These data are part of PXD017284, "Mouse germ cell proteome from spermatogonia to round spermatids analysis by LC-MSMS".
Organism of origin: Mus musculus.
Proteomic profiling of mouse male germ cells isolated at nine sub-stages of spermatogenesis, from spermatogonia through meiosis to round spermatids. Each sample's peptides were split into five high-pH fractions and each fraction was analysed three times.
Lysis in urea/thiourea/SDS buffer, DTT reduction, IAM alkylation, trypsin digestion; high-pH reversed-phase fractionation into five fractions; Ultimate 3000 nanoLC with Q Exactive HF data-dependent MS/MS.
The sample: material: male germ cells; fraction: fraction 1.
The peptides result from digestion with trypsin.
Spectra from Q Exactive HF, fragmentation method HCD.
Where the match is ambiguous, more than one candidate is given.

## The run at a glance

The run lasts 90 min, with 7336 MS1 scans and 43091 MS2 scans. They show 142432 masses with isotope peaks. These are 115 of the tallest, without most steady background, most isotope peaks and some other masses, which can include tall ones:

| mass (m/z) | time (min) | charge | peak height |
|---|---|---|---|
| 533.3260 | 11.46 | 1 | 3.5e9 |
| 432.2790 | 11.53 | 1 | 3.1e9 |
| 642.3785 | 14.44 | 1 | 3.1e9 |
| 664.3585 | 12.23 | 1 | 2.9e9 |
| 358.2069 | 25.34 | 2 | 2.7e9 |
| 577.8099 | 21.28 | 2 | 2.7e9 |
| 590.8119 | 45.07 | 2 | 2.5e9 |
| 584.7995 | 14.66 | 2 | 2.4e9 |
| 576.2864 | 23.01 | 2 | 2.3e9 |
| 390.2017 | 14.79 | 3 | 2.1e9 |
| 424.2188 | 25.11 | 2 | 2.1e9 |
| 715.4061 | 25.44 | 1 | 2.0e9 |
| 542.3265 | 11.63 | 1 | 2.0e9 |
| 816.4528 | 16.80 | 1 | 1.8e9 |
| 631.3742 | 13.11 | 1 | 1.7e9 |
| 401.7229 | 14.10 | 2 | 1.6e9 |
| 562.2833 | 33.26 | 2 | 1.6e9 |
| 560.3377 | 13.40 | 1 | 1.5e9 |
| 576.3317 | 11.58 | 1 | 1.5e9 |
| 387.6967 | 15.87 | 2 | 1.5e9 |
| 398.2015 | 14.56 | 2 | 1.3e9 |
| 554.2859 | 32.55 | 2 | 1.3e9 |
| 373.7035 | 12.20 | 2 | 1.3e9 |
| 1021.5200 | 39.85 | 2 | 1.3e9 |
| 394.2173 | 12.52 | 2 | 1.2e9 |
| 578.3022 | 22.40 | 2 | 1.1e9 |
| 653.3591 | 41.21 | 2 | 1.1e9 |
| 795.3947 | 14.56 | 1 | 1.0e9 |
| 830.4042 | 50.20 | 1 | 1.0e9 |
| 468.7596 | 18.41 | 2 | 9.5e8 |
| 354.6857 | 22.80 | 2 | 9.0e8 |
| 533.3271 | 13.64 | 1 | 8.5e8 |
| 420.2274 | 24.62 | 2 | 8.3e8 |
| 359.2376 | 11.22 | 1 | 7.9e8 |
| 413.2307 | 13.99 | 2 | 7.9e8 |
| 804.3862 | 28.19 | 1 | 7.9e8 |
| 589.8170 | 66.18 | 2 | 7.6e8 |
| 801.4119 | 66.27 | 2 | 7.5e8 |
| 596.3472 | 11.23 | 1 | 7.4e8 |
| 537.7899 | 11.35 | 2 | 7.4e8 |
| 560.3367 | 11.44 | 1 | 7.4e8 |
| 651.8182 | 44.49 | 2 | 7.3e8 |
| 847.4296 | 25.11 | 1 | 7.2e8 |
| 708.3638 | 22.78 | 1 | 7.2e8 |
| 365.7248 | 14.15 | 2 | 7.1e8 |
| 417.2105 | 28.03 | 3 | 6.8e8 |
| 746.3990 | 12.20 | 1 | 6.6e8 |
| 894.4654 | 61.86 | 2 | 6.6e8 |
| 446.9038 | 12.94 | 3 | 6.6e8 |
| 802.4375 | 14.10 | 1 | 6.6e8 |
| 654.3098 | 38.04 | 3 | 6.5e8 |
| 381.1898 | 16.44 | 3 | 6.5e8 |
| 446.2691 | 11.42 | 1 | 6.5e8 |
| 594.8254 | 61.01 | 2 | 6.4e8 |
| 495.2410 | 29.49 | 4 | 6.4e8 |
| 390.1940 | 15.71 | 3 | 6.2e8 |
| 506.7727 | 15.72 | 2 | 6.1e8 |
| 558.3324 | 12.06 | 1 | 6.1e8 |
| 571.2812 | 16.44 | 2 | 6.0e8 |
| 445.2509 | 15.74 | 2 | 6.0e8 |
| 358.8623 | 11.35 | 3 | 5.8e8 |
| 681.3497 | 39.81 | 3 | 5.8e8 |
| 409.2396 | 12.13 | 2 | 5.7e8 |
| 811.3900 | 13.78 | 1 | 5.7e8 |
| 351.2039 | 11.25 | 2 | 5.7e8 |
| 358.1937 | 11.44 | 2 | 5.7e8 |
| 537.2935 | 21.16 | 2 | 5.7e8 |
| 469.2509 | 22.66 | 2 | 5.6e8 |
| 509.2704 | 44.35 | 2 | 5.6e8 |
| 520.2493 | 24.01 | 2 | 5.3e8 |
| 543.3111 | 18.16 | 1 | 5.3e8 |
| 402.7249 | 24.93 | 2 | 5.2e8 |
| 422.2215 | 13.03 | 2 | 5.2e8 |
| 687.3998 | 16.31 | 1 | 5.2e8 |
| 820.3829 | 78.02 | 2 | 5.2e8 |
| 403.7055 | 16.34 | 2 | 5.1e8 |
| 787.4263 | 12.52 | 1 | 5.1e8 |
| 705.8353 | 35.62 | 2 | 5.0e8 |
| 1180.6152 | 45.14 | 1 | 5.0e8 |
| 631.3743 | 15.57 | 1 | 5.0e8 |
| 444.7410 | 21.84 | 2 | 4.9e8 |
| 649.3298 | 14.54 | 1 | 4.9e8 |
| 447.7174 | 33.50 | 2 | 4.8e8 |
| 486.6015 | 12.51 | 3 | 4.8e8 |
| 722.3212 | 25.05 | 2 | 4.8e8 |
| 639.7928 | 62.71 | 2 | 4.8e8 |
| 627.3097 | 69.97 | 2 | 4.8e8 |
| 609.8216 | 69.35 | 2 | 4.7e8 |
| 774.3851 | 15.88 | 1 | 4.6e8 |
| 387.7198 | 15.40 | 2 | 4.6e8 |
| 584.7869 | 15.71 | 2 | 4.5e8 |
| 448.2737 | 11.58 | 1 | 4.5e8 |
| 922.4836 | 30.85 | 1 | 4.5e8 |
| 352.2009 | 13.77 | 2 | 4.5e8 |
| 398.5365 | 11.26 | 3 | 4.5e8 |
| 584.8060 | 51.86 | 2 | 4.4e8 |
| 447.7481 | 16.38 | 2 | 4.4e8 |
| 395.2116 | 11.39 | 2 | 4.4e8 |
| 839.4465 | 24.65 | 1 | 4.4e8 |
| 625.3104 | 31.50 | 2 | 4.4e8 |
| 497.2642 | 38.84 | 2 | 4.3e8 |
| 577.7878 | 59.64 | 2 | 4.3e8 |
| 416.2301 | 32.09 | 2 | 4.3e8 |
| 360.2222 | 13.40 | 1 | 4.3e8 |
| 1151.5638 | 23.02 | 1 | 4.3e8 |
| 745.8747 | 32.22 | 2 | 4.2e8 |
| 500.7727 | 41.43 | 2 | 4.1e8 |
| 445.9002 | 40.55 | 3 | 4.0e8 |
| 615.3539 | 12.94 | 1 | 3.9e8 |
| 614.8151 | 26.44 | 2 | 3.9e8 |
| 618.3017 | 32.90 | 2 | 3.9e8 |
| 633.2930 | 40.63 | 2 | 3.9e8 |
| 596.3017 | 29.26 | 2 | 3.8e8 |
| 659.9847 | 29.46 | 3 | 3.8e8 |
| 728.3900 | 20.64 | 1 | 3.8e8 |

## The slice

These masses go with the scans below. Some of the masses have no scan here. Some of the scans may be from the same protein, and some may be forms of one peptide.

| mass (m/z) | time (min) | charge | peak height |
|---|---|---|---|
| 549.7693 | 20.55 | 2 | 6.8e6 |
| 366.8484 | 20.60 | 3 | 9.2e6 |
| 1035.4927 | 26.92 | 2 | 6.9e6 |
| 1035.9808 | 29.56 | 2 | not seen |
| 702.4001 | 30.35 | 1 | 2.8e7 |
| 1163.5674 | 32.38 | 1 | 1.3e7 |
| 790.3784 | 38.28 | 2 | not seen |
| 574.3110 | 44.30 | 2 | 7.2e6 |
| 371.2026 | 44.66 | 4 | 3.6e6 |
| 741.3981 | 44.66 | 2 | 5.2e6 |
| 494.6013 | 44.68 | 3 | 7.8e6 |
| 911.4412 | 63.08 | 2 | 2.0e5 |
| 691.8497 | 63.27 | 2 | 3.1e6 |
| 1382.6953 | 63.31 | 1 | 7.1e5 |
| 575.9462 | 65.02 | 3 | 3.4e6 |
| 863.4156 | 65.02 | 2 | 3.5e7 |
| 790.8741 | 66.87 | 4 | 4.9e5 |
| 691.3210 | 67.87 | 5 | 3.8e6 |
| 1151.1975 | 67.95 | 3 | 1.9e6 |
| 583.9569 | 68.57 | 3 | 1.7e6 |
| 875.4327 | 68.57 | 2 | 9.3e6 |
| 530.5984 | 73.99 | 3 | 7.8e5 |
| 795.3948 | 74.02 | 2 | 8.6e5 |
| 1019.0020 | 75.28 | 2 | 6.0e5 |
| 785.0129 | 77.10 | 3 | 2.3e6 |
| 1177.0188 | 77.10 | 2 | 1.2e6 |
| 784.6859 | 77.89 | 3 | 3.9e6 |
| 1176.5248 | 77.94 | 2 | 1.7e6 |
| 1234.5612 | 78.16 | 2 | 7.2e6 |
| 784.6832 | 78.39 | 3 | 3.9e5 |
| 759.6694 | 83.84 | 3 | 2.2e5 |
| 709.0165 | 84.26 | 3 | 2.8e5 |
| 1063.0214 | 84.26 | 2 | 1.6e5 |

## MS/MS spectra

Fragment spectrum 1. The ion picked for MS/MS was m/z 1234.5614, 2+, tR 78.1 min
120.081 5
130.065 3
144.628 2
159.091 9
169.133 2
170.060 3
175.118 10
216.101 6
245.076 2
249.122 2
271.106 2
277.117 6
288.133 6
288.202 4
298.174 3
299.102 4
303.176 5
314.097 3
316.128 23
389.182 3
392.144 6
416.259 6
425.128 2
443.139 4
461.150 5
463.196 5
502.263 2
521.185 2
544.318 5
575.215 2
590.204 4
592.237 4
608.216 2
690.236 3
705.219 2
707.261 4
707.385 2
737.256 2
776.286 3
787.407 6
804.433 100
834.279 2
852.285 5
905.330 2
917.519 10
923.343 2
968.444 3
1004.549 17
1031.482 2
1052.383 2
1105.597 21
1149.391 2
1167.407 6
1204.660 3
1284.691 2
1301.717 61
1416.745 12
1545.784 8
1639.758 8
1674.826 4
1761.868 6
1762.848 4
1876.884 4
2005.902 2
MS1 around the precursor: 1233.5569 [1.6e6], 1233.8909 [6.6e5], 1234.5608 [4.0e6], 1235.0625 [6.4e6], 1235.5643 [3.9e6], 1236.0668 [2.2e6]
Interpreted peaks:
- 120.081: immonium F
- 159.091: immonium W
- 175.118: y1
- 245.076: internal-ED
- 249.122: internal-EF-CO
- 277.117: internal-EF
- 288.133: a2
- 298.174: internal-PVT
- 303.176: y2
- 316.128: b2
- 389.182: internal-PYQ
- 392.144: internal-FED
- 416.259: y3
- 461.150: internal-EDSE
- 463.196: b3
- 502.263: internal-IPYQ
- 521.185: internal-EFED
- 544.318: y4
- 592.237: b4
- 707.261: b5
- 707.385: y5
- 776.286: b6-H2O
- 787.407: y6-NH3
- 804.433: y6
- 905.330: b7-H2O
- 917.519: y7
- 923.343: b7
- 1004.549: y8
- 1052.383: b8
- 1105.597: y9
- 1149.391: b9-H2O
- 1167.407: b9
- 1204.660: y10
- 1284.691: y11-NH3
- 1301.717: y11
- 1416.745: y12
- 1545.784: y13
- 1674.826: y14
- 1761.868: y15
- 1876.884: y16
Call: WEFEDSEEDPVTSIPYQLQR
How sure: 99%
From: Ubiquitin carboxyl-terminal hydrolase 47 (Usp47, Q8BY87)

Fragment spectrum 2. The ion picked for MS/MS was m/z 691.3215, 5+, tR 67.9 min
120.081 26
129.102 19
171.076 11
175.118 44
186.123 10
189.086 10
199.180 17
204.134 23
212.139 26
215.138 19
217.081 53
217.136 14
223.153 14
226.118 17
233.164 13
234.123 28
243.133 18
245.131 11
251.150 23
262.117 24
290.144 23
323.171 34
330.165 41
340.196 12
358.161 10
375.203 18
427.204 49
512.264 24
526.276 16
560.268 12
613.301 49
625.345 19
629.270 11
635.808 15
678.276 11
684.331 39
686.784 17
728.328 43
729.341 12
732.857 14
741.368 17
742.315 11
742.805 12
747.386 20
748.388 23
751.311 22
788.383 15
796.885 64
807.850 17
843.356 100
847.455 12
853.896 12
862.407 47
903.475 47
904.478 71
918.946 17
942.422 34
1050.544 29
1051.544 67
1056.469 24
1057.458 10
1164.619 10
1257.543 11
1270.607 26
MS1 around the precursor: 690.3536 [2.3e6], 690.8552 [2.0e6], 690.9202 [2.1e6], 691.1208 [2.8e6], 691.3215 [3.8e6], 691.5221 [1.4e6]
Interpreted peaks:
- 120.081: immonium F
- 175.118: y1
- 189.086: internal-TD-CO
- 215.138: internal-LT
- 217.081: internal-TD
- 217.136: internal-ML-CO
- 223.153: internal-LH-CO
- 226.118: internal-PQ
- 234.123: a2
- 243.133: internal-LE
- 245.131: internal-ML
- 251.150: internal-LH
- 262.117: b2
- 290.144: y2
- 323.171: internal-PPQ
- 330.165: internal-LTD
- 358.161: internal-LED
- 375.203: b3
- 427.204: y3
- 512.264: b4
- 526.276: y4
- 613.301: y5
- 625.345: b5
- 629.270: y11(2+)
- 635.808: b11(2+)
- 678.276: y12-NH3(2+)
- 684.331: b12(2+)
- 686.784: y12(2+)
- 728.328: y6
- 732.857: b13(2+)
- 742.805: y13-NH3(2+)
- 751.311: y13(2+)
- 788.383: b14-NH3(2+)
- 796.885: b14(2+)
- 807.850: y14(2+)
- 843.356: y7
- 853.896: b15-NH3(2+)
- 862.407: b15(2+)
- 918.946: b16(2+)
- 942.422: y8
- 1056.469: y9
- 1257.543: y11
- 1270.607: b11
Call: NFLHLTDKDGEPPQMLLEDSNNVDDSVHDR with an M+2 precursor
How sure: 99%
From: Ubiquitin carboxyl-terminal hydrolase 47 (Usp47, Q8BY87)

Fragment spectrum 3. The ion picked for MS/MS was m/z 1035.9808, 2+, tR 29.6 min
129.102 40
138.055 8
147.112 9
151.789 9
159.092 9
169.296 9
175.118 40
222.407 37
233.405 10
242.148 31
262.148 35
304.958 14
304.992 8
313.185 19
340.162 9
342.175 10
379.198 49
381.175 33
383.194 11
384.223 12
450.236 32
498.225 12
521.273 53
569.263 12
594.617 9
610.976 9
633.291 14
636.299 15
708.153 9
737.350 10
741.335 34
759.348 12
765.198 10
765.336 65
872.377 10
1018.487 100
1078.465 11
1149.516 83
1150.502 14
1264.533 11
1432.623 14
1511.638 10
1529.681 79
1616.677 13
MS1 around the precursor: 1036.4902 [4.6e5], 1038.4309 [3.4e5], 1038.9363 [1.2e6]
Interpreted peaks:
- 175.118: y1
- 242.148: b2
- 313.185: b3
- 342.175: internal-QAAA
- 381.175: internal-PPAN[Deamidated]
- 384.223: b4
- 633.291: y6
- 765.336: y16(2+)
- 1078.465: y11
- 1149.516: y12
- 1264.533: y13
- 1432.623: y15
- 1529.681: y16
Call: IQAAASPPAN[Deamidated]ATAASDTNAGDR
How sure: 90%
From: Glycogen synthase kinase-3 beta (Gsk3b, Q9WV60)

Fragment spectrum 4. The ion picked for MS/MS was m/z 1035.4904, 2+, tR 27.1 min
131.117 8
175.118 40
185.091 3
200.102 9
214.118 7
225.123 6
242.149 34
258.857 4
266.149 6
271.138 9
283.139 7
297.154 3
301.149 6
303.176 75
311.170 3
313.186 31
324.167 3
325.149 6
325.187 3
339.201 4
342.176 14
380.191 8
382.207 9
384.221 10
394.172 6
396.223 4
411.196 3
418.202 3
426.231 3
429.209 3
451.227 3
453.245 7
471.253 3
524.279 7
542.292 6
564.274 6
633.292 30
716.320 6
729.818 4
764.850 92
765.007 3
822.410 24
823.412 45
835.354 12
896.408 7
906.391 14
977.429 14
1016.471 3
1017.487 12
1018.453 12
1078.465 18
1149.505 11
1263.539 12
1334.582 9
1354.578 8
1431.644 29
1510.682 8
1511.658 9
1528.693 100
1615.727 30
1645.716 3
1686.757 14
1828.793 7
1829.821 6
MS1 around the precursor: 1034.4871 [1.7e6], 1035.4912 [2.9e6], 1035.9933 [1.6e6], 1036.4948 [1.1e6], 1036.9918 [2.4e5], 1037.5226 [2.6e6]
Relative to scan 3, the neutral mass is about 0.98 Da lighter. Shared peaks include scan 3's b2, b3, b4, y1, y6, y11 and y12. Moved by the same mass, divided by the ion's charge: that scan's y13 to 1263.539, y15 to 1431.644, y16 to 1528.693, y16(2+) to 764.850.
Interpreted peaks:
- 175.118: y1
- 185.091: internal-SP
- 200.102: internal-QA
- 214.118: internal-AAA
- 225.123: b2-NH3
- 242.149: b2
- 266.149: internal-PPA
- 271.138: internal-QAA
- 283.139: internal-PAN
- 301.149: internal-AAAS
- 313.186: b3
- 342.176: internal-QAAA
- 380.191: internal-PPAN
- 384.221: b4
- 418.202: y4
- 451.227: internal-PPANA
- 524.279: b6-H2O
- 542.292: b6
- 633.292: y6
- 716.320: y15(2+)
- 764.850: y16(2+)
- 835.354: y8
- 906.391: y9
- 977.429: y10
- 1078.465: y11
- 1149.505: y12
- 1263.539: y13
- 1334.582: y14
- 1431.644: y15
- 1510.682: y16-H2O
- 1511.658: y16-NH3
- 1528.693: y16
- 1615.727: y17
- 1686.757: y18
Call: IQAAASPPANATAASDTNAGDR
How sure: 99%
From: Glycogen synthase kinase-3 beta (Gsk3b, Q9WV60)

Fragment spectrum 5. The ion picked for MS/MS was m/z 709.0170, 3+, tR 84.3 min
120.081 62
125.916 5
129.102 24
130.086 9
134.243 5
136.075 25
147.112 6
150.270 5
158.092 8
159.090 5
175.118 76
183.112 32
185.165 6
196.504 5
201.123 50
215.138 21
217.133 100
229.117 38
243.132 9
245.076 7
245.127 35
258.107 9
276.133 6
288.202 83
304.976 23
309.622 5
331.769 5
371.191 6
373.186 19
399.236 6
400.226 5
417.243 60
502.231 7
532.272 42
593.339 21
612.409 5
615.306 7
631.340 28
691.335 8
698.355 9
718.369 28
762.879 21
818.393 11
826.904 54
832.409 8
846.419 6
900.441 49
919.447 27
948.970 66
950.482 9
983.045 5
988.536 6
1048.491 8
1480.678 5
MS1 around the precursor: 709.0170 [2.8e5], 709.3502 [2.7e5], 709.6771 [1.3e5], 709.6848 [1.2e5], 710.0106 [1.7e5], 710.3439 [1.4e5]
Interpreted peaks:
- 120.081: immonium F
- 158.092: y1-NH3
- 175.118: y1
- 201.123: a2
- 215.138: internal-EL-CO
- 217.133: internal-PF-CO
- 229.117: b2
- 243.132: internal-EL
- 245.076: internal-DE
- 245.127: internal-PF
- 258.107: internal-QE
- 276.133: internal-FQ
- 288.202: y2
- 371.191: internal-QEL
- 373.186: internal-PFQ
- 399.236: y3-H2O
- 417.243: y3
- 502.231: internal-PFQE
- 532.272: y4
- 631.340: y5
- 698.355: y12(2+)
- 718.369: y6
- 762.879: y13(2+)
- 818.393: y14-NH3(2+)
- 826.904: y14(2+)
- 832.409: y7
- 900.441: y15(2+)
- 919.447: y8
- 948.970: y16(2+)
Call: LDPFQELVLESNSVDELR + a sodium ion in place of a proton (+21.982 Da) (site open)
How sure: 90%
From: Ubiquitin carboxyl-terminal hydrolase 47 (Usp47, Q8BY87)

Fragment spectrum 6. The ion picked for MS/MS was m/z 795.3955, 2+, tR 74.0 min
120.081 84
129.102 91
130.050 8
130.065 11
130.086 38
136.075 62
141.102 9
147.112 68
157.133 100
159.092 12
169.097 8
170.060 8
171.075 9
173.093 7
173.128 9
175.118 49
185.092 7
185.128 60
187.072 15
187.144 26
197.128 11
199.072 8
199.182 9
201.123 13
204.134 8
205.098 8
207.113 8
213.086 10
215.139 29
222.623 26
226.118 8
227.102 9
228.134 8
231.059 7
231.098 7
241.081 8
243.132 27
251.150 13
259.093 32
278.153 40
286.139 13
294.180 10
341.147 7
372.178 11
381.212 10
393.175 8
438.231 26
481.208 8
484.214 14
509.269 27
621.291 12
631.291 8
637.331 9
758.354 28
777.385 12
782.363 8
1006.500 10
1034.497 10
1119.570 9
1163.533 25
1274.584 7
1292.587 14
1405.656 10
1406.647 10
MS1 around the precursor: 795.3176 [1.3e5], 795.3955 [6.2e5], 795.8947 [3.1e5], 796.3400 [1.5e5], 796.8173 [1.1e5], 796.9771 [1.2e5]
Interpreted peaks:
- 129.102: y1-H2O
- 130.086: y1-NH3
- 136.075: immonium Y
- 147.112: y1
- 157.133: a2
- 185.128: b2
- 278.153: y2
- 372.178: internal-IEE
- 393.175: y3
- 621.291: y5
- 758.354: y6
- 1034.497: y8
- 1163.533: y9
- 1274.584: y10-H2O
- 1292.587: y10
- 1405.656: y11
Call: AIIEEYLHLN[Deamidated]DMK
How sure: 95%
From: Eukaryotic translation initiation factor 4 gamma 1 (Eif4g1, Q6NZJ6)

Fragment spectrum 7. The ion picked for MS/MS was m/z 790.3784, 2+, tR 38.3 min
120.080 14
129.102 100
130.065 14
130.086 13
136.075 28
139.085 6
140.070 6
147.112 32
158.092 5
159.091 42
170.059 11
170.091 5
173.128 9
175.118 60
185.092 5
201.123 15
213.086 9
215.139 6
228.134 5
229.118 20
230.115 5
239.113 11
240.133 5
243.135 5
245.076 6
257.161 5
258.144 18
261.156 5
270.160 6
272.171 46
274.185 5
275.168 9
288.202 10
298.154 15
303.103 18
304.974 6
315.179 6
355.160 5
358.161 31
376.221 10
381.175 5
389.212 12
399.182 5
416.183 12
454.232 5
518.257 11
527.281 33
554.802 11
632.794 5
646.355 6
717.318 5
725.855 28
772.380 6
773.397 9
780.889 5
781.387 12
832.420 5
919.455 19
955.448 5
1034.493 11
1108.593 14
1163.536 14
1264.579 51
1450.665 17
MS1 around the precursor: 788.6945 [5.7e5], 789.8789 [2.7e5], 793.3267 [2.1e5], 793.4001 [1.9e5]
Interpreted peaks:
- 158.092: y1-NH3
- 159.091: immonium W
- 175.118: y1
- 298.154: b2-NH3
- 315.179: b2
- 389.212: y3
- 518.257: y4
- 632.794: y10(2+)
- 646.355: y5
- 717.318: y11-NH3(2+)
- 780.889: precursor-H2O(2+)
- 781.387: precursor-H2O(2+) M+1
- 832.420: y6
- 919.455: y7
- 1034.493: y8
- 1163.536: y9
- 1264.579: y10
- 1450.665: y11
Call: KWTEDSWKEVDR with an M+1 precursor
How sure: 99%
From: Poly(A)-specific ribonuclease PARN (Parn, Q8VDG3)

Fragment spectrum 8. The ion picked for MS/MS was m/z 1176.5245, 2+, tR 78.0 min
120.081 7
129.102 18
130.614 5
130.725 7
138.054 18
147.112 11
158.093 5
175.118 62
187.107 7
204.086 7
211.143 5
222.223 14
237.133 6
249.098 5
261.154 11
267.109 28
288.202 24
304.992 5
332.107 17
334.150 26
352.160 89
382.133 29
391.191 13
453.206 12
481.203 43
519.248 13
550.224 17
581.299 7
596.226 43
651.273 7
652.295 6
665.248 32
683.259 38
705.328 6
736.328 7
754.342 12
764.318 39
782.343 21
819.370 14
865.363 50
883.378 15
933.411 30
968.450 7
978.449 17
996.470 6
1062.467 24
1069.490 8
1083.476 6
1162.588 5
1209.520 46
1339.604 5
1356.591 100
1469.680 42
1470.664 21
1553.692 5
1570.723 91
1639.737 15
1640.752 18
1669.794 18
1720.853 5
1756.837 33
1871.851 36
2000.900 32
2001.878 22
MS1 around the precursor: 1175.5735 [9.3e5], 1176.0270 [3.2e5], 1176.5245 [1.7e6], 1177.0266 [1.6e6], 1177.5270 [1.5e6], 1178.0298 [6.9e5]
Interpreted peaks:
- 120.081: immonium F
- 158.093: y1-NH3
- 175.118: y1
- 187.107: a2
- 237.133: internal-VH
- 249.098: internal-HE-H2O
- 267.109: internal-HE
- 332.107: internal-EDS
- 334.150: b3-H2O
- 352.160: b3
- 382.133: internal-HED
- 391.191: y3
- 453.206: a4
- 481.203: b4
- 519.248: y4
- 596.226: b5
- 665.248: b6-H2O
- 683.259: b6
- 705.328: y5
- 764.318: b7-H2O
- 782.343: b7
- 819.370: y6
- 865.363: b8-H2O
- 883.378: b8
- 933.411: y7
- 978.449: b9-H2O
- 996.470: b9
- 1062.467: y8
- 1069.490: y17(2+)
- 1209.520: y9
- 1356.591: y10
- 1469.680: y11
- 1553.692: y12-NH3
- 1570.723: y12
- 1669.794: y13
- 1756.837: y14
- 1871.851: y15
- 2000.900: y16
Call: DVHEDSVTIFFENNWQSER
How sure: 99%
From: FMR1 autosomal homolog 2 (Fxr2, A0A991EKZ2)

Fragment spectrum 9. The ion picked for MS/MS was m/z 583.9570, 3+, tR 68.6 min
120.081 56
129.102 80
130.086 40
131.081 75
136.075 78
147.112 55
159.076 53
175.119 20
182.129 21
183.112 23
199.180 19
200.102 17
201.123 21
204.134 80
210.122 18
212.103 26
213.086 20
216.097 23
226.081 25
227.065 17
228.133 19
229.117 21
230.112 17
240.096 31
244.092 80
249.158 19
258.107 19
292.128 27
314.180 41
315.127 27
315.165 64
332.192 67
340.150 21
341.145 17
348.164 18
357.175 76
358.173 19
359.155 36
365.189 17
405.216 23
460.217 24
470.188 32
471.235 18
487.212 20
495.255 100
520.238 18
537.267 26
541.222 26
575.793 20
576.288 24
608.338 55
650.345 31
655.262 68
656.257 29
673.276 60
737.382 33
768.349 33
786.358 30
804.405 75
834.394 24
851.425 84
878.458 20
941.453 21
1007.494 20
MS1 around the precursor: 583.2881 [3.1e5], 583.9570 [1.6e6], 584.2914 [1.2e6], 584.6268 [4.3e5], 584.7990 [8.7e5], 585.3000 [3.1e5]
Interpreted peaks:
- 129.102: y1-H2O
- 130.086: y1-NH3
- 136.075: immonium Y
- 147.112: y1
- 200.102: internal-QA
- 201.123: internal-DL-CO
- 204.134: y2
- 212.103: b2-H2O
- 213.086: b2-NH3
- 216.097: internal-NE-CO
- 226.081: internal-NE-H2O
- 228.133: internal-IN
- 229.117: internal-DL
- 230.112: b2
- 240.096: internal-EQ-H2O
- 244.092: internal-NE
- 258.107: internal-EQ
- 292.128: internal-YQ
- 314.180: y3-H2O
- 315.127: internal-QAD
- 315.165: y3-NH3
- 332.192: y3
- 341.145: b3-H2O
- 357.175: internal-INE
- 359.155: b3
- 470.188: b4-NH3
- 487.212: b4
- 495.255: y4
- 520.238: internal-NELY
- 541.222: b5-NH3
- 608.338: y5
- 655.262: b6-H2O
- 673.276: b6
- 737.382: y6
- 768.349: b7-H2O
- 786.358: b7
- 834.394: y7-NH3
- 851.425: y7
Call: QTEQADLINELYQGK
How sure: 99%
From: Ubiquitin carboxyl-terminal hydrolase 47 (Usp47, Q8BY87)
Likely also present: SAEDLLDQFK, charge 2, m/z 583.29; its peaks: b2 159.076, y4 537.267, y5 650.345, y7 878.458, y8 1007.494

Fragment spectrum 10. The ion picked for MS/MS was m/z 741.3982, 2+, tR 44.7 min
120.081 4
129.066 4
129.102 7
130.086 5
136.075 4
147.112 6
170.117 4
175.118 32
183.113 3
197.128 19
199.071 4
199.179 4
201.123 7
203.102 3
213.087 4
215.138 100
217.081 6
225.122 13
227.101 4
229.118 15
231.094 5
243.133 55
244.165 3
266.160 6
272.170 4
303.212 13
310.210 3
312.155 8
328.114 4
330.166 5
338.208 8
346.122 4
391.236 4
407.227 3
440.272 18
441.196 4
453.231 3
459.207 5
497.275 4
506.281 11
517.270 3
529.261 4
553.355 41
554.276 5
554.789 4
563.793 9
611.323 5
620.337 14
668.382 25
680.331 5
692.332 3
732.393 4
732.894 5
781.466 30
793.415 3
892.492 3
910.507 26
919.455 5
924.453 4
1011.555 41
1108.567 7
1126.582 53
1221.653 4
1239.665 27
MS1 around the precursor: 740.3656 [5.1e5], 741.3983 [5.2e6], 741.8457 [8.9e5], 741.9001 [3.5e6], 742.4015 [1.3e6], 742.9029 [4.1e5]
Interpreted peaks:
- 175.118: y1
- 199.071: internal-DT-H2O
- 201.123: internal-LD-CO
- 215.138: a2
- 217.081: internal-DT
- 225.122: b2-H2O
- 229.118: internal-LD
- 243.133: b2
- 266.160: internal-HK
- 303.212: y2
- 312.155: internal-LDT-H2O
- 328.114: internal-DTE-H2O
- 330.166: internal-LDT
- 338.208: b3-H2O
- 346.122: internal-DTE
- 391.236: y6(2+)
- 440.272: y3
- 453.231: b4-H2O
- 459.207: internal-LDTE
- 497.275: y8-H2O(2+)
- 506.281: y8(2+)
- 553.355: y4
- 554.276: b5-H2O
- 554.789: y9-H2O(2+)
- 563.793: y9(2+)
- 620.337: y10(2+)
- 668.382: y5
- 732.393: precursor-H2O(2+)
- 732.894: precursor-H2O(2+) M+1
- 781.466: y6
- 892.492: y7-H2O
- 910.507: y7
- 1011.555: y8
- 1108.567: y9-H2O
- 1126.582: y9
- 1221.653: y10-H2O
- 1239.665: y10
Call: ELLDTELDLHKR
How sure: 99%
From: RNA-binding protein 27 (Rbm27, Q5SFM8)

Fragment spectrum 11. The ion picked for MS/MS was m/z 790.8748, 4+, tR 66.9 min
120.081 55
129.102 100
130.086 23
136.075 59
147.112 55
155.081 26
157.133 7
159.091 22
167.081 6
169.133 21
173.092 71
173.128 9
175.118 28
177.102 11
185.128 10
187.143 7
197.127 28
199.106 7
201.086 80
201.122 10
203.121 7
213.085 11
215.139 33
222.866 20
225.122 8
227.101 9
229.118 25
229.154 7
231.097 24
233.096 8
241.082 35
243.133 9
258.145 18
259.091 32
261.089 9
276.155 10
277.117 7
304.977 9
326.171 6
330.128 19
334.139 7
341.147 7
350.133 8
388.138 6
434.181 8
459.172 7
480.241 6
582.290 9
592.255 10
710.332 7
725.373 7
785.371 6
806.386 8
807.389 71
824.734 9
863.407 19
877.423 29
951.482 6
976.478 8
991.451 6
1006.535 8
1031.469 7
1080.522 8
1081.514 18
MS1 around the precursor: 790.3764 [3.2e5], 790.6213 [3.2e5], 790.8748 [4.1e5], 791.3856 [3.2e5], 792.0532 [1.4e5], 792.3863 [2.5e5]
Interpreted peaks:
- 120.081: immonium F
- 129.102: y1-H2O
- 130.086: y1-NH3
- 147.112: y1
- 173.092: a2
- 201.086: b2
- 258.145: y2-H2O
- 276.155: y2
- 326.171: internal-LDP
- 330.128: b3
- 334.139: internal-EGF
- 459.172: b4
- 480.241: y4
- 592.255: y5-NH3
- 710.332: y6
- 807.389: y7
Call: AEEELDPVTLHNQALMNMDAKPTEGFEK with an M+3 precursor
How sure: 85%
From: Intraflagellar transport protein 70A1 (Ift70a1, Q99J38) (or a close relative)

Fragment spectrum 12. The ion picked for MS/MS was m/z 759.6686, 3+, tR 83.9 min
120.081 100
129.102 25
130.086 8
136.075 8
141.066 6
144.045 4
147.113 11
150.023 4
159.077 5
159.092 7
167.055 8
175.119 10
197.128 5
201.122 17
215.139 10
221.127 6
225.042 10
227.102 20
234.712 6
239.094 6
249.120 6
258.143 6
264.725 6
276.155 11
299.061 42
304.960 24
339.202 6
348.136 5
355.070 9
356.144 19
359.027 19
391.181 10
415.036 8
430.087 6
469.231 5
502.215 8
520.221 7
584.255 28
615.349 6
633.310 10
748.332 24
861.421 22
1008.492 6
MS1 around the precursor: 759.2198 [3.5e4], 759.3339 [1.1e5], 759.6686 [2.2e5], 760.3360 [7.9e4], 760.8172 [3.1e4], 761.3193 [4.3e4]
Interpreted peaks:
- 120.081: immonium F
- 129.102: y1-H2O
- 130.086: y1-NH3
- 147.113: y1
- 227.102: internal-PE
- 258.143: y2-H2O
- 276.155: y2
- 348.136: b3-H2O
- 356.144: internal-PEE
- 391.181: y3
- 469.231: internal-PEEL
- 502.215: y4-H2O
- 520.221: y4
- 584.255: internal-PEELD
- 633.310: y5
- 748.332: y6
- 861.421: y7
- 1008.492: y8
Call: MSFPEELDMSTFIDIEDEK with an M+1 precursor
How sure: 90%
From: Ubiquitin carboxyl-terminal hydrolase 47 (Usp47, Q8BY87)

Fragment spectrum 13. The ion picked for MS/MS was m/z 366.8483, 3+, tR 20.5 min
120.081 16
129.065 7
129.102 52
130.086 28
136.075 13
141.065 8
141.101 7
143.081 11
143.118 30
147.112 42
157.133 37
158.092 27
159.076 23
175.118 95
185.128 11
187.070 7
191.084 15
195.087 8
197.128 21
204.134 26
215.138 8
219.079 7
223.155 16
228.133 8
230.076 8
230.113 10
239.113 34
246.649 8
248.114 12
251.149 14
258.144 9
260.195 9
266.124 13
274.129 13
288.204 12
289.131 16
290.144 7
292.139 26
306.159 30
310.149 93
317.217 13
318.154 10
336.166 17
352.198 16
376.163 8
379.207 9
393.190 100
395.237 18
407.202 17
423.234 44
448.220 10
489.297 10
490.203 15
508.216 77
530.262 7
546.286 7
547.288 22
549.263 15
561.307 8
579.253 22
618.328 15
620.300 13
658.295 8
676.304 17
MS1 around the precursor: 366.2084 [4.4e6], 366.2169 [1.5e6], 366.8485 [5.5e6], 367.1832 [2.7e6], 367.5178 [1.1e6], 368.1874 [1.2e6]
Interpreted peaks:
- 158.092: y1-NH3
- 159.076: internal-AD-CO
- 175.118: y1
- 187.070: internal-AD
- 191.084: internal-SM-CO
- 219.079: internal-SM
- 223.155: internal-HL-CO
- 239.113: internal-TH
- 251.149: internal-HL
- 289.131: y2-NH3
- 292.139: b3-H2O
- 306.159: y2
- 310.149: b3
- 352.198: internal-THL
- 376.163: y3-NH3
- 393.190: y3
- 395.237: a4
- 423.234: b4
- 490.203: y4-H2O
- 508.216: y4
- 579.253: y5
- 658.295: y6-H2O
- 676.304: y6
Call: ATHLPADSMR
How sure: 99%
From: Ubiquitin carboxyl-terminal hydrolase 47 (Usp47, Q8BY87)

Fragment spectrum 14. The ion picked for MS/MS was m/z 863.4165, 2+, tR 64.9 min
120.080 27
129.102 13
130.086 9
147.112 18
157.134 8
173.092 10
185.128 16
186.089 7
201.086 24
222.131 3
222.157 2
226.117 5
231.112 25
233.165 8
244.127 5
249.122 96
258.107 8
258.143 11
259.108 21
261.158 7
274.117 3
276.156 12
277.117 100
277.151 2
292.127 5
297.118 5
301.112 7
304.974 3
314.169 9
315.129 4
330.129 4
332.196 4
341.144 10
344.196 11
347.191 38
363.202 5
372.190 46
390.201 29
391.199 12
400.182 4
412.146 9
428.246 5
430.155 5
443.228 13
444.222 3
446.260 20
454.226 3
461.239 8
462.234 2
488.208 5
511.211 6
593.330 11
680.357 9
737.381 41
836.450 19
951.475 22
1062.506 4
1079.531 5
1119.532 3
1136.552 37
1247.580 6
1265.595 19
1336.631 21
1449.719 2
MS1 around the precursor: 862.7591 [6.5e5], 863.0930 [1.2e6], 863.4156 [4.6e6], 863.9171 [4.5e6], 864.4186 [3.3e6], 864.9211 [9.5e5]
Interpreted peaks:
- 120.080: immonium F
- 129.102: y1-H2O
- 130.086: y1-NH3
- 147.112: y1
- 157.134: internal-LA-CO
- 173.092: internal-AE-CO
- 185.128: internal-LA
- 186.089: internal-GQ
- 201.086: internal-AE
- 226.117: internal-VGS-H2O
- 233.165: internal-FL-CO
- 244.127: internal-VGS
- 249.122: a2
- 258.107: internal-AEG
- 258.143: y2-H2O
- 259.108: b2-H2O
- 261.158: internal-FL
- 274.117: internal-GSF-H2O
- 276.156: y2
- 277.117: b2
- 292.127: internal-GSF
- 297.118: internal-EGQ-H2O
- 301.112: internal-GQD
- 314.169: internal-LAE
- 315.129: internal-EGQ
- 332.196: internal-FLA
- 347.191: y3
- 372.190: b3-H2O
- 390.201: b3
- 391.199: internal-VGSF
- 400.182: internal-GQDV
- 428.246: y4-H2O
- 430.155: internal-EGQD
- 443.228: b4-H2O
- 446.260: y4
- 461.239: b4
- 593.330: y5
- 680.357: y6
- 737.381: y7
- 836.450: y8
- 951.475: y9
- 1062.506: y10-NH3
- 1079.531: y10
- 1119.532: y11-NH3
- 1136.552: y11
- 1247.580: y12-H2O
- 1265.595: y12
- 1336.631: y13
- 1449.719: y14
Call: EFLAEGQDVGSFVAEK
How sure: 99%
From: Eukaryotic translation initiation factor 4 gamma 1 (Eif4g1, Q6NZJ6)

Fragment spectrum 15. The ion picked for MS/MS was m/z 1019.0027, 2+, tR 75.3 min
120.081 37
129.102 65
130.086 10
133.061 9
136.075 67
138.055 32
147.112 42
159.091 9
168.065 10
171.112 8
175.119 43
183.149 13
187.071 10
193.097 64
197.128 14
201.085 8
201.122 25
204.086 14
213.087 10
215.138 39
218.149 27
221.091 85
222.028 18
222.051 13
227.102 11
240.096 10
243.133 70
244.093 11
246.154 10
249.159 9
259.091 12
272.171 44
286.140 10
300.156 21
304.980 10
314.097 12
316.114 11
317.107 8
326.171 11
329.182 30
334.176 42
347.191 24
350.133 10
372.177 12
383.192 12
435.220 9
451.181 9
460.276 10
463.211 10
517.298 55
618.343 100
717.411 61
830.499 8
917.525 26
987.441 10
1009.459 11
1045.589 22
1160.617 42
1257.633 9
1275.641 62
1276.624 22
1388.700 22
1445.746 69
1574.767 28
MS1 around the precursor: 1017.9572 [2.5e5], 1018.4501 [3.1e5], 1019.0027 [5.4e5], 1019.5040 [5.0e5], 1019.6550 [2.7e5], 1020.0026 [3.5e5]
Interpreted peaks:
- 129.102: y1-H2O
- 130.086: y1-NH3
- 136.075: immonium Y
- 147.112: y1
- 171.112: internal-GL
- 187.071: internal-EG
- 193.097: a2
- 201.085: internal-EA
- 201.122: y2-NH3
- 215.138: internal-LE-CO
- 218.149: y2
- 221.091: b2
- 243.133: internal-LE
- 244.093: internal-DQ
- 259.091: internal-EE
- 286.140: internal-GLD
- 300.156: internal-EGL
- 316.114: internal-EEG
- 329.182: y3-H2O
- 334.176: b3
- 347.191: y3
- 372.177: internal-LEE
- 435.220: a4
- 460.276: y4
- 463.211: b4
- 517.298: y5
- 618.343: y6
- 717.411: y7
- 830.499: y8
- 917.525: y9
- 1045.589: y10
- 1160.617: y11
- 1257.633: y12-H2O
- 1275.641: y12
- 1445.746: y14
- 1574.767: y15
Call: GYLEEGLDDQSIVTGLEAK
How sure: 99%
From: Testis-expressed protein 2 (Tex2, Q6ZPJ0)

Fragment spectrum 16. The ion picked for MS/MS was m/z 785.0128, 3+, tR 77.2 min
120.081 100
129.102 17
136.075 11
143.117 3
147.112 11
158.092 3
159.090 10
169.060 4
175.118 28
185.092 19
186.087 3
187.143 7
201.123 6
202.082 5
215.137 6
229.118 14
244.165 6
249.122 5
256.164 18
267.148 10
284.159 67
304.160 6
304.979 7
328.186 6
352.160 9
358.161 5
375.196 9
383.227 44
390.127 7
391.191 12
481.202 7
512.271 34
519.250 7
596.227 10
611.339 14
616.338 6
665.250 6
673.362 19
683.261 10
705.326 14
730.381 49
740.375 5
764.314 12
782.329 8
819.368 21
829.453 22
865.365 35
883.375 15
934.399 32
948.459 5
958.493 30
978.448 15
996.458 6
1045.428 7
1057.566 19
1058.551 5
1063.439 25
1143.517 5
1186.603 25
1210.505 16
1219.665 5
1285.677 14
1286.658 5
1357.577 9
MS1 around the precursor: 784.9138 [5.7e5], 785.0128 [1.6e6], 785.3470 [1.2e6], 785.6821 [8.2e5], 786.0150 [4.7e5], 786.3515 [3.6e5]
Against scan 8, the neutral mass is about 0.98 Da heavier. Shared peaks include that scan's b7, b8, b9, y1, y3, y4, y5 and y6. Moved by the same mass: that scan's y7 to 934.399, y8 to 1063.439, y9 to 1210.505, y10 to 1357.577.
Interpreted peaks:
- 120.081: immonium F
- 158.092: y1-NH3
- 159.090: immonium W
- 175.118: y1
- 187.143: internal-TI-CO
- 201.123: internal-VT
- 215.137: internal-TI
- 304.160: y2
- 352.160: b3
- 391.191: y3
- 481.202: b4
- 519.250: y4
- 596.227: b5
- 665.250: b6-H2O
- 683.261: b6
- 705.326: y5
- 764.314: b7-H2O
- 782.329: b7
- 819.368: y6
- 865.365: b8-H2O
- 883.375: b8
- 934.399: y7
- 978.448: b9-H2O
- 996.458: b9
- 1045.428: y8-H2O
- 1063.439: y8
- 1143.517: b10
- 1210.505: y9
- 1357.577: y10
Call: DVHEDSVTIFFEN[Deamidated]NWQSER
How sure: 95%
From: FMR1 autosomal homolog 2 (Fxr2, A0A991EKZ2)

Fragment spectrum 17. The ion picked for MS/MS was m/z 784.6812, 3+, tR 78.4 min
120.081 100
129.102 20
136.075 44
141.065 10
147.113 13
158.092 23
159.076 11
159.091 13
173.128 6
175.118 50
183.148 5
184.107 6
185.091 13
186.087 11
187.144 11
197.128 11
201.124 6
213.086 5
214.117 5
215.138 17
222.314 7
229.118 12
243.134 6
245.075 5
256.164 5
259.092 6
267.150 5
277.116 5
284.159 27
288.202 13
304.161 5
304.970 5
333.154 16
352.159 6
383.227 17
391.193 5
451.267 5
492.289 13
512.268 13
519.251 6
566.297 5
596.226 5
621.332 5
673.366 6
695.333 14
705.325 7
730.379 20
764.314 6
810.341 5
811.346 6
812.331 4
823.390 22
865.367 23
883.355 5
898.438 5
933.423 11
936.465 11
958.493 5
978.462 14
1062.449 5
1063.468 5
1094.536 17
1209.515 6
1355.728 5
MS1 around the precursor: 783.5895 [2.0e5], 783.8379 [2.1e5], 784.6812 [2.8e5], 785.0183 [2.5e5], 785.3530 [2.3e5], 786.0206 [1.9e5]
Same neutral mass as scan 8, at another charge and at about the same time. Recurring here: scan 8's b5, y1, y3, y4, y5, y7, y8 and y9.
Interpreted peaks:
- 120.081: immonium F
- 158.092: y1-NH3
- 159.091: immonium W
- 175.118: y1
- 304.161: y2
- 352.159: b3
- 391.193: y3
- 519.251: y4
- 596.226: b5
- 705.325: y5
- 764.314: b7-H2O
- 865.367: b8-H2O
- 933.423: y7
- 978.462: b9-H2O
- 1062.449: y8
- 1209.515: y9
Call: DVHEDSVTIFFENNWQSER
How sure: 90%
From: FMR1 autosomal homolog 2 (Fxr2, A0A991EKZ2)

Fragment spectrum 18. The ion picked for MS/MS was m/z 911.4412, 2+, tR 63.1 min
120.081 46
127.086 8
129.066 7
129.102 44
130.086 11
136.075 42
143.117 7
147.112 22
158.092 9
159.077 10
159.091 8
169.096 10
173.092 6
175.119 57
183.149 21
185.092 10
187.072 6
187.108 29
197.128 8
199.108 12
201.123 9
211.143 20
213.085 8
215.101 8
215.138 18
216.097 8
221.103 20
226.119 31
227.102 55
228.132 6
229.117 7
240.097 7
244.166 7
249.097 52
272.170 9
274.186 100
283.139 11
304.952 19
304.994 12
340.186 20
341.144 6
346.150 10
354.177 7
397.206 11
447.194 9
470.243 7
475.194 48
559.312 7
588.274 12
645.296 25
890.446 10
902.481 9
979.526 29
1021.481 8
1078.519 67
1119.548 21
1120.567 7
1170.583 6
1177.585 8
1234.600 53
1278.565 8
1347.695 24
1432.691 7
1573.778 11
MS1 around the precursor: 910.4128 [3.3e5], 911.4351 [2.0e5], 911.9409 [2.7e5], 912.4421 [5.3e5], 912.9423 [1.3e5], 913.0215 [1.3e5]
Interpreted peaks:
- 158.092: y1-NH3
- 159.077: internal-EG-CO
- 175.119: y1
- 187.072: internal-EG
- 187.108: internal-DV-CO
- 199.108: internal-PE-CO
- 201.123: internal-ID-CO
- 215.101: internal-DV
- 221.103: a2
- 227.102: internal-PE
- 229.117: internal-ID
- 249.097: b2
- 274.186: y2
- 340.186: internal-PEL
- 346.150: b3
- 397.206: internal-PELG
- 447.194: a4
- 475.194: b4
- 559.312: y5
- 588.274: b5
- 645.296: b6
- 890.446: y8
- 1021.481: y9
- 1078.519: y10
- 1177.585: y11
- 1234.600: y12
- 1347.695: y13
- 1573.778: y15
Call: [Gln->pyro-Glu]-QHPELGVGMTTEGIDVR
How sure: 99%
From: Intraflagellar transport protein 70A1 (Ift70a1, Q99J38) (or a close relative)

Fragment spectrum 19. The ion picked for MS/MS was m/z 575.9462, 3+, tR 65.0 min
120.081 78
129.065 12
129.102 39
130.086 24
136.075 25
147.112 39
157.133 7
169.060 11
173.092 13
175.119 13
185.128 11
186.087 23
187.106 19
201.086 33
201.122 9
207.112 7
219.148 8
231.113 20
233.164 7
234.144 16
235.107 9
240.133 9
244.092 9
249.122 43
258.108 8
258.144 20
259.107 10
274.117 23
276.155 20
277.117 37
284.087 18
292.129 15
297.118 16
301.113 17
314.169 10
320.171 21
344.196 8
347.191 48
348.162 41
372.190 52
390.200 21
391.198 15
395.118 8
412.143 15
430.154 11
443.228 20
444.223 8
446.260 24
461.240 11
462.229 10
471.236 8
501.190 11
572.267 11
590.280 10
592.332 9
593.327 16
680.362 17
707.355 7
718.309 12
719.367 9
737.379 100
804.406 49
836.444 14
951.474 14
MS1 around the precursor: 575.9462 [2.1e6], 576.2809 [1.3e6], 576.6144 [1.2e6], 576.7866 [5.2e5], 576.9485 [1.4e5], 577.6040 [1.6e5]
Same neutral mass as scan 14, in a different charge state and at about the same time. The peaks in common include scan 14's y2, y3, y4, y5, y6, y7, y8 and y9.
Interpreted peaks:
- 120.081: immonium F
- 129.102: y1-H2O
- 130.086: y1-NH3
- 147.112: y1
- 157.133: internal-LA-CO
- 173.092: internal-AE-CO
- 185.128: internal-LA
- 186.087: internal-GQ
- 201.086: internal-AE
- 207.112: internal-SF-CO
- 235.107: internal-SF
- 244.092: internal-QD
- 249.122: a2
- 258.108: internal-AEG
- 258.144: y2-H2O
- 259.107: b2-H2O
- 274.117: internal-GSF-H2O
- 276.155: y2
- 277.117: b2
- 292.129: internal-GSF
- 301.113: internal-GQD
- 314.169: internal-LAE
- 347.191: y3
- 372.190: b3-H2O
- 390.200: b3
- 391.198: internal-VGSF
- 430.154: internal-EGQD
- 443.228: b4-H2O
- 446.260: y4
- 461.240: b4
- 572.267: b5-H2O
- 590.280: b5
- 593.327: y5
- 680.362: y6
- 719.367: y7-H2O
- 737.379: y7
- 836.444: y8
- 951.474: y9
Call: EFLAEGQDVGSFVAEK
How sure: 99%
From: Eukaryotic translation initiation factor 4 gamma 1 (Eif4g1, Q6NZJ6)

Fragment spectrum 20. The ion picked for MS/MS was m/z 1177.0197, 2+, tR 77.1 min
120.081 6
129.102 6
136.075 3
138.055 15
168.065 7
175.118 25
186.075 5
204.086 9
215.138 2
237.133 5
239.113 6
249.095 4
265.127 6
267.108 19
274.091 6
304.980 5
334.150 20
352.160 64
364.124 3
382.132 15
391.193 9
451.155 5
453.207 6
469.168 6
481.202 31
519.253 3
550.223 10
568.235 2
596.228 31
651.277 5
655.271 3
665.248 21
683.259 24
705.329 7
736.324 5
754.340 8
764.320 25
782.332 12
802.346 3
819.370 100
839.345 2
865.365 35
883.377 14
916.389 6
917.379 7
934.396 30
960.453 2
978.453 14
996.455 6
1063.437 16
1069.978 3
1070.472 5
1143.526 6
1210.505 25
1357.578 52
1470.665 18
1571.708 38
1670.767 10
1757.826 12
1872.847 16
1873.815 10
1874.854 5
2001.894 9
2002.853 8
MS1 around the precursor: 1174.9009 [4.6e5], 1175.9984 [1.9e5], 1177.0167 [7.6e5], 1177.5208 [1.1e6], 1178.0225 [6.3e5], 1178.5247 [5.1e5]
The same neutral mass as scan 16, at another charge and at about the same time. The peaks in common include that scan's y3, y4, y5, y6, y7, y8, y9 and y10.
Interpreted peaks:
- 120.081: immonium F
- 175.118: y1
- 215.138: internal-TI
- 237.133: internal-VH
- 239.113: internal-HE-CO
- 249.095: internal-HE-H2O
- 267.108: internal-HE
- 334.150: b3-H2O
- 352.160: b3
- 364.124: internal-HED-H2O
- 382.132: internal-HED
- 391.193: y3
- 453.207: a4
- 469.168: internal-HEDS
- 481.202: b4
- 519.253: y4
- 568.235: a5
- 596.228: b5
- 665.248: b6-H2O
- 683.259: b6
- 705.329: y5
- 764.320: b7-H2O
- 782.332: b7
- 802.346: y6-NH3
- 819.370: y6
- 865.365: b8-H2O
- 883.377: b8
- 916.389: y7-H2O
- 917.379: y7-NH3
- 934.396: y7
- 978.453: b9-H2O
- 996.455: b9
- 1063.437: y8
- 1069.978: y17(2+)
- 1070.472: y17(2+) M+1
- 1143.526: b10
- 1210.505: y9
- 1357.578: y10
- 1470.665: y11
- 1571.708: y12
- 1670.767: y13
- 1757.826: y14
- 1872.847: y15
- 2001.894: y16
Call: DVHEDSVTIFFEN[Deamidated]NWQSER
How sure: 99%
From: FMR1 autosomal homolog 2 (Fxr2, A0A991EKZ2)

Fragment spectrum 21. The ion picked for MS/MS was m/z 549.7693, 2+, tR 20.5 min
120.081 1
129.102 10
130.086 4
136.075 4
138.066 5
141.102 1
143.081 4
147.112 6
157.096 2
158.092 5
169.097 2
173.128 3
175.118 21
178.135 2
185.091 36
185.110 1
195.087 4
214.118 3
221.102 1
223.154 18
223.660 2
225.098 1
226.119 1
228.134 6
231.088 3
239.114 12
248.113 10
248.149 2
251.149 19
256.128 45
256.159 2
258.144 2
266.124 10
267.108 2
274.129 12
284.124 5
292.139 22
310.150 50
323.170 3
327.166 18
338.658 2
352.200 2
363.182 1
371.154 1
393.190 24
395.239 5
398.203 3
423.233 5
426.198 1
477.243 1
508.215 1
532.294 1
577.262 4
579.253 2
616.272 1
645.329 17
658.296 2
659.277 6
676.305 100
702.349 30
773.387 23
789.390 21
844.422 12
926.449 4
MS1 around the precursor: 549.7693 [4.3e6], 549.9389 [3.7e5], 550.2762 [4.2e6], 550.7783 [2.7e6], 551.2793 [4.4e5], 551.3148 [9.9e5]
Same neutral mass as scan 13, in a different charge state and at about the same time. Shared peaks include that scan's b3, b4, y1, y3, y4, y5 and y6.
Interpreted peaks:
- 141.102: internal-PA-CO
- 158.092: y1-NH3
- 169.097: internal-PA
- 175.118: y1
- 221.102: internal-TH-H2O
- 223.154: internal-HL-CO
- 239.114: internal-TH
- 251.149: internal-HL
- 284.124: internal-PAD
- 292.139: b3-H2O
- 310.150: b3
- 338.658: y6(2+)
- 371.154: internal-PADS
- 393.190: y3
- 395.239: a4
- 423.233: b4
- 508.215: y4
- 579.253: y5
- 658.296: y6-H2O
- 659.277: y6-NH3
- 676.305: y6
- 789.390: y7
- 926.449: y8
Call: ATHLPADSMR
How sure: 99%
From: Ubiquitin carboxyl-terminal hydrolase 47 (Usp47, Q8BY87)

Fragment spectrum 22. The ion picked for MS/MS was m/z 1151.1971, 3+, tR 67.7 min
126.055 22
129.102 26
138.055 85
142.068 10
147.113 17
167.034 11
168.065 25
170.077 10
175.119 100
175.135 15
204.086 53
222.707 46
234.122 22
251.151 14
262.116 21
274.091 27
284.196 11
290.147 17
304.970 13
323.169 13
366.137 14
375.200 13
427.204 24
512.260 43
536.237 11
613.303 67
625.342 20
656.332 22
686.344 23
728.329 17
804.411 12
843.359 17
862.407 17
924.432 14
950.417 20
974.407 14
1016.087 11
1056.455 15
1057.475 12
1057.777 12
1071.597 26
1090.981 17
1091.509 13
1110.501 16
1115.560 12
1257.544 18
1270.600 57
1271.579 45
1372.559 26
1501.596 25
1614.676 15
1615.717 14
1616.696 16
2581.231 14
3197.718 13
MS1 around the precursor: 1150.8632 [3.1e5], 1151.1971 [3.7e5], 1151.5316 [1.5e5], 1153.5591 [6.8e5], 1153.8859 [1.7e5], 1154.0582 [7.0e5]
Interpreted peaks:
- 175.119: y1
- 234.122: a2
- 251.151: internal-LH
- 262.116: b2
- 290.147: y2
- 323.169: internal-PPQ
- 375.200: b3
- 427.204: y3
- 512.260: b4
- 613.303: y5
- 625.342: b5
- 728.329: y6
- 843.359: y7
- 862.407: b15(2+)
- 924.432: y8-H2O
- 1056.455: y9
- 1090.981: y19(2+)
- 1257.544: y11
- 1270.600: b11
- 1372.559: y12
- 1501.596: y13
- 1614.676: y14
Call: NFLHLTDKDGEPPQMLLEDSNNVDDSVHDR with an M+1 precursor
How sure: 99%
From: Ubiquitin carboxyl-terminal hydrolase 47 (Usp47, Q8BY87)

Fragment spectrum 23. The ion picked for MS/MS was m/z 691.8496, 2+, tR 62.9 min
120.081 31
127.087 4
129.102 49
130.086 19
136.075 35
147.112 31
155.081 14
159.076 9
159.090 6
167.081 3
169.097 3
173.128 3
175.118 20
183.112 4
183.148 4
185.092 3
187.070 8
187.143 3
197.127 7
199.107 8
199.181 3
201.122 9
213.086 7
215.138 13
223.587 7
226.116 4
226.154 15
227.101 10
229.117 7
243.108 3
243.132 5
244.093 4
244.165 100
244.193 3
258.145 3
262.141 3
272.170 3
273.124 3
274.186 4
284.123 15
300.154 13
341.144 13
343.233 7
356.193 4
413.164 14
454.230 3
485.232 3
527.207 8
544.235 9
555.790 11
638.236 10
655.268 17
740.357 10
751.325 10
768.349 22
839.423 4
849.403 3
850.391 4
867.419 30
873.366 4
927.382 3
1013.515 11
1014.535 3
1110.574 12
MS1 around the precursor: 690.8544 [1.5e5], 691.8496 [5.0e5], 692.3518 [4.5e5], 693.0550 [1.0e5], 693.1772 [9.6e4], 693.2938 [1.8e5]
Interpreted peaks:
- 129.102: y1-H2O
- 130.086: y1-NH3
- 147.112: y1
- 226.154: y2-H2O
- 244.165: y2
- 273.124: b2
- 284.123: internal-PGE
- 343.233: y3
- 356.193: internal-NQL
- 413.164: internal-PGEE
- 485.232: internal-ENQL
- 527.207: internal-PGEEN
- 555.790: y10(2+)
- 655.268: internal-PGEENQ
- 927.382: b8
- 1013.515: y9
- 1110.574: y10
Call: [Acetyl]-MVPGEENQLVPK
How sure: 99%
From: Ubiquitin carboxyl-terminal hydrolase 47 (Usp47, Q8BY87)

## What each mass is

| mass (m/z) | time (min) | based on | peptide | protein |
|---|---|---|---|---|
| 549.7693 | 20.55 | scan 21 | ATHLPADSMR | Usp47 |
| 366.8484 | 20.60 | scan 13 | ATHLPADSMR | Usp47 |
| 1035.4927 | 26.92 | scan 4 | IQAAASPPANATAASDTNAGDR | Gsk3b |
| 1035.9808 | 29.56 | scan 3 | IQAAASPPAN[Deamidated]ATAASDTNAGDR | Gsk3b |
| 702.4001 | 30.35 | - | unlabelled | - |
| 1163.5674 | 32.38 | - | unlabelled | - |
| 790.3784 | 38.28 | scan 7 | KWTEDSWKEVDR with an M+1 precursor | Parn |
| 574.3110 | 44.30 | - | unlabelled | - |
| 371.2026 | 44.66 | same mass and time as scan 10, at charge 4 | ELLDTELDLHKR | Rbm27 |
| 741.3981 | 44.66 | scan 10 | ELLDTELDLHKR | Rbm27 |
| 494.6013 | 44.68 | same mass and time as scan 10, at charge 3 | ELLDTELDLHKR | Rbm27 |
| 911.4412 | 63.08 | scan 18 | [Gln->pyro-Glu]-QHPELGVGMTTEGIDVR | Ift70a1 (or a close relative) |
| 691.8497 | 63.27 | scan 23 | [Acetyl]-MVPGEENQLVPK | Usp47 |
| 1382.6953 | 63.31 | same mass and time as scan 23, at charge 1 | [Acetyl]-MVPGEENQLVPK | Usp47 |
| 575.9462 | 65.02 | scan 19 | EFLAEGQDVGSFVAEK | Eif4g1 |
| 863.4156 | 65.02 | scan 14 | EFLAEGQDVGSFVAEK | Eif4g1 |
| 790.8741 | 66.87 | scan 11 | AEEELDPVTLHNQALMNMDAKPTEGFEK with an M+3 precursor | Ift70a1 (or a close relative) |
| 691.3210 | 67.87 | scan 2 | NFLHLTDKDGEPPQMLLEDSNNVDDSVHDR with an M+2 precursor | Usp47 |
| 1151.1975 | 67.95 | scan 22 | NFLHLTDKDGEPPQMLLEDSNNVDDSVHDR with an M+1 precursor | Usp47 |
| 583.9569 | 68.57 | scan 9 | QTEQADLINELYQGK | Usp47 |
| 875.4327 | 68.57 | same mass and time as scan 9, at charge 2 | QTEQADLINELYQGK | Usp47 |
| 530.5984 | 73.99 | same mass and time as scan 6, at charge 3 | AIIEEYLHLN[Deamidated]DMK | Eif4g1 |
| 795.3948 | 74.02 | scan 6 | AIIEEYLHLN[Deamidated]DMK | Eif4g1 |
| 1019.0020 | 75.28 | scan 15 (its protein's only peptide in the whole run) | GYLEEGLDDQSIVTGLEAK | Tex2 (rests on one peptide) |
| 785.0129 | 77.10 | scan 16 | DVHEDSVTIFFEN[Deamidated]NWQSER | Fxr2 |
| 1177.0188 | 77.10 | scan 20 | DVHEDSVTIFFEN[Deamidated]NWQSER | Fxr2 |
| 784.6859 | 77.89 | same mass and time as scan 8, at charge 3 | DVHEDSVTIFFENNWQSER | Fxr2 |
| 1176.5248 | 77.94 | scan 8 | DVHEDSVTIFFENNWQSER | Fxr2 |
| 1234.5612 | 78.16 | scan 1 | WEFEDSEEDPVTSIPYQLQR | Usp47 |
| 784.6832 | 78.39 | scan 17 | DVHEDSVTIFFENNWQSER | Fxr2 |
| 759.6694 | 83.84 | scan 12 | MSFPEELDMSTFIDIEDEK with an M+1 precursor | Usp47 |
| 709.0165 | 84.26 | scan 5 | LDPFQELVLESNSVDELR with a sodium ion in place of a proton (+21.982 Da) (unlocalised) | Usp47 |
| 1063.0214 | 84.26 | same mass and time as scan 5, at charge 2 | LDPFQELVLESNSVDELR and a sodium ion in place of a proton (+21.982 Da), position not fixed by the fragments | Usp47 |

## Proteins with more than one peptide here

- Scans 1, 2, 5, 9, 12, 13, 21, 22 and 23: 7 peptides of Ubiquitin carboxyl-terminal hydrolase 47 (Usp47, Q8BY87). These scans cover residues 1-12, 123-152, 219-238, 290-304, 409-427, 752-761 and 1240-1257 of its 1376 residues.
- Scans 6, 14 and 19: 2 peptides of Eukaryotic translation initiation factor 4 gamma 1 (Eif4g1, Q6NZJ6). These scans cover residues 1248-1260 and 1405-1420 of its 1600 residues.
- Scans 11 and 18: 2 peptides of Intraflagellar transport protein 70A1 (Ift70a1, Q99J38). These scans cover residues 220-236 and 280-307 of its 664 residues. Each could also come from a close relative.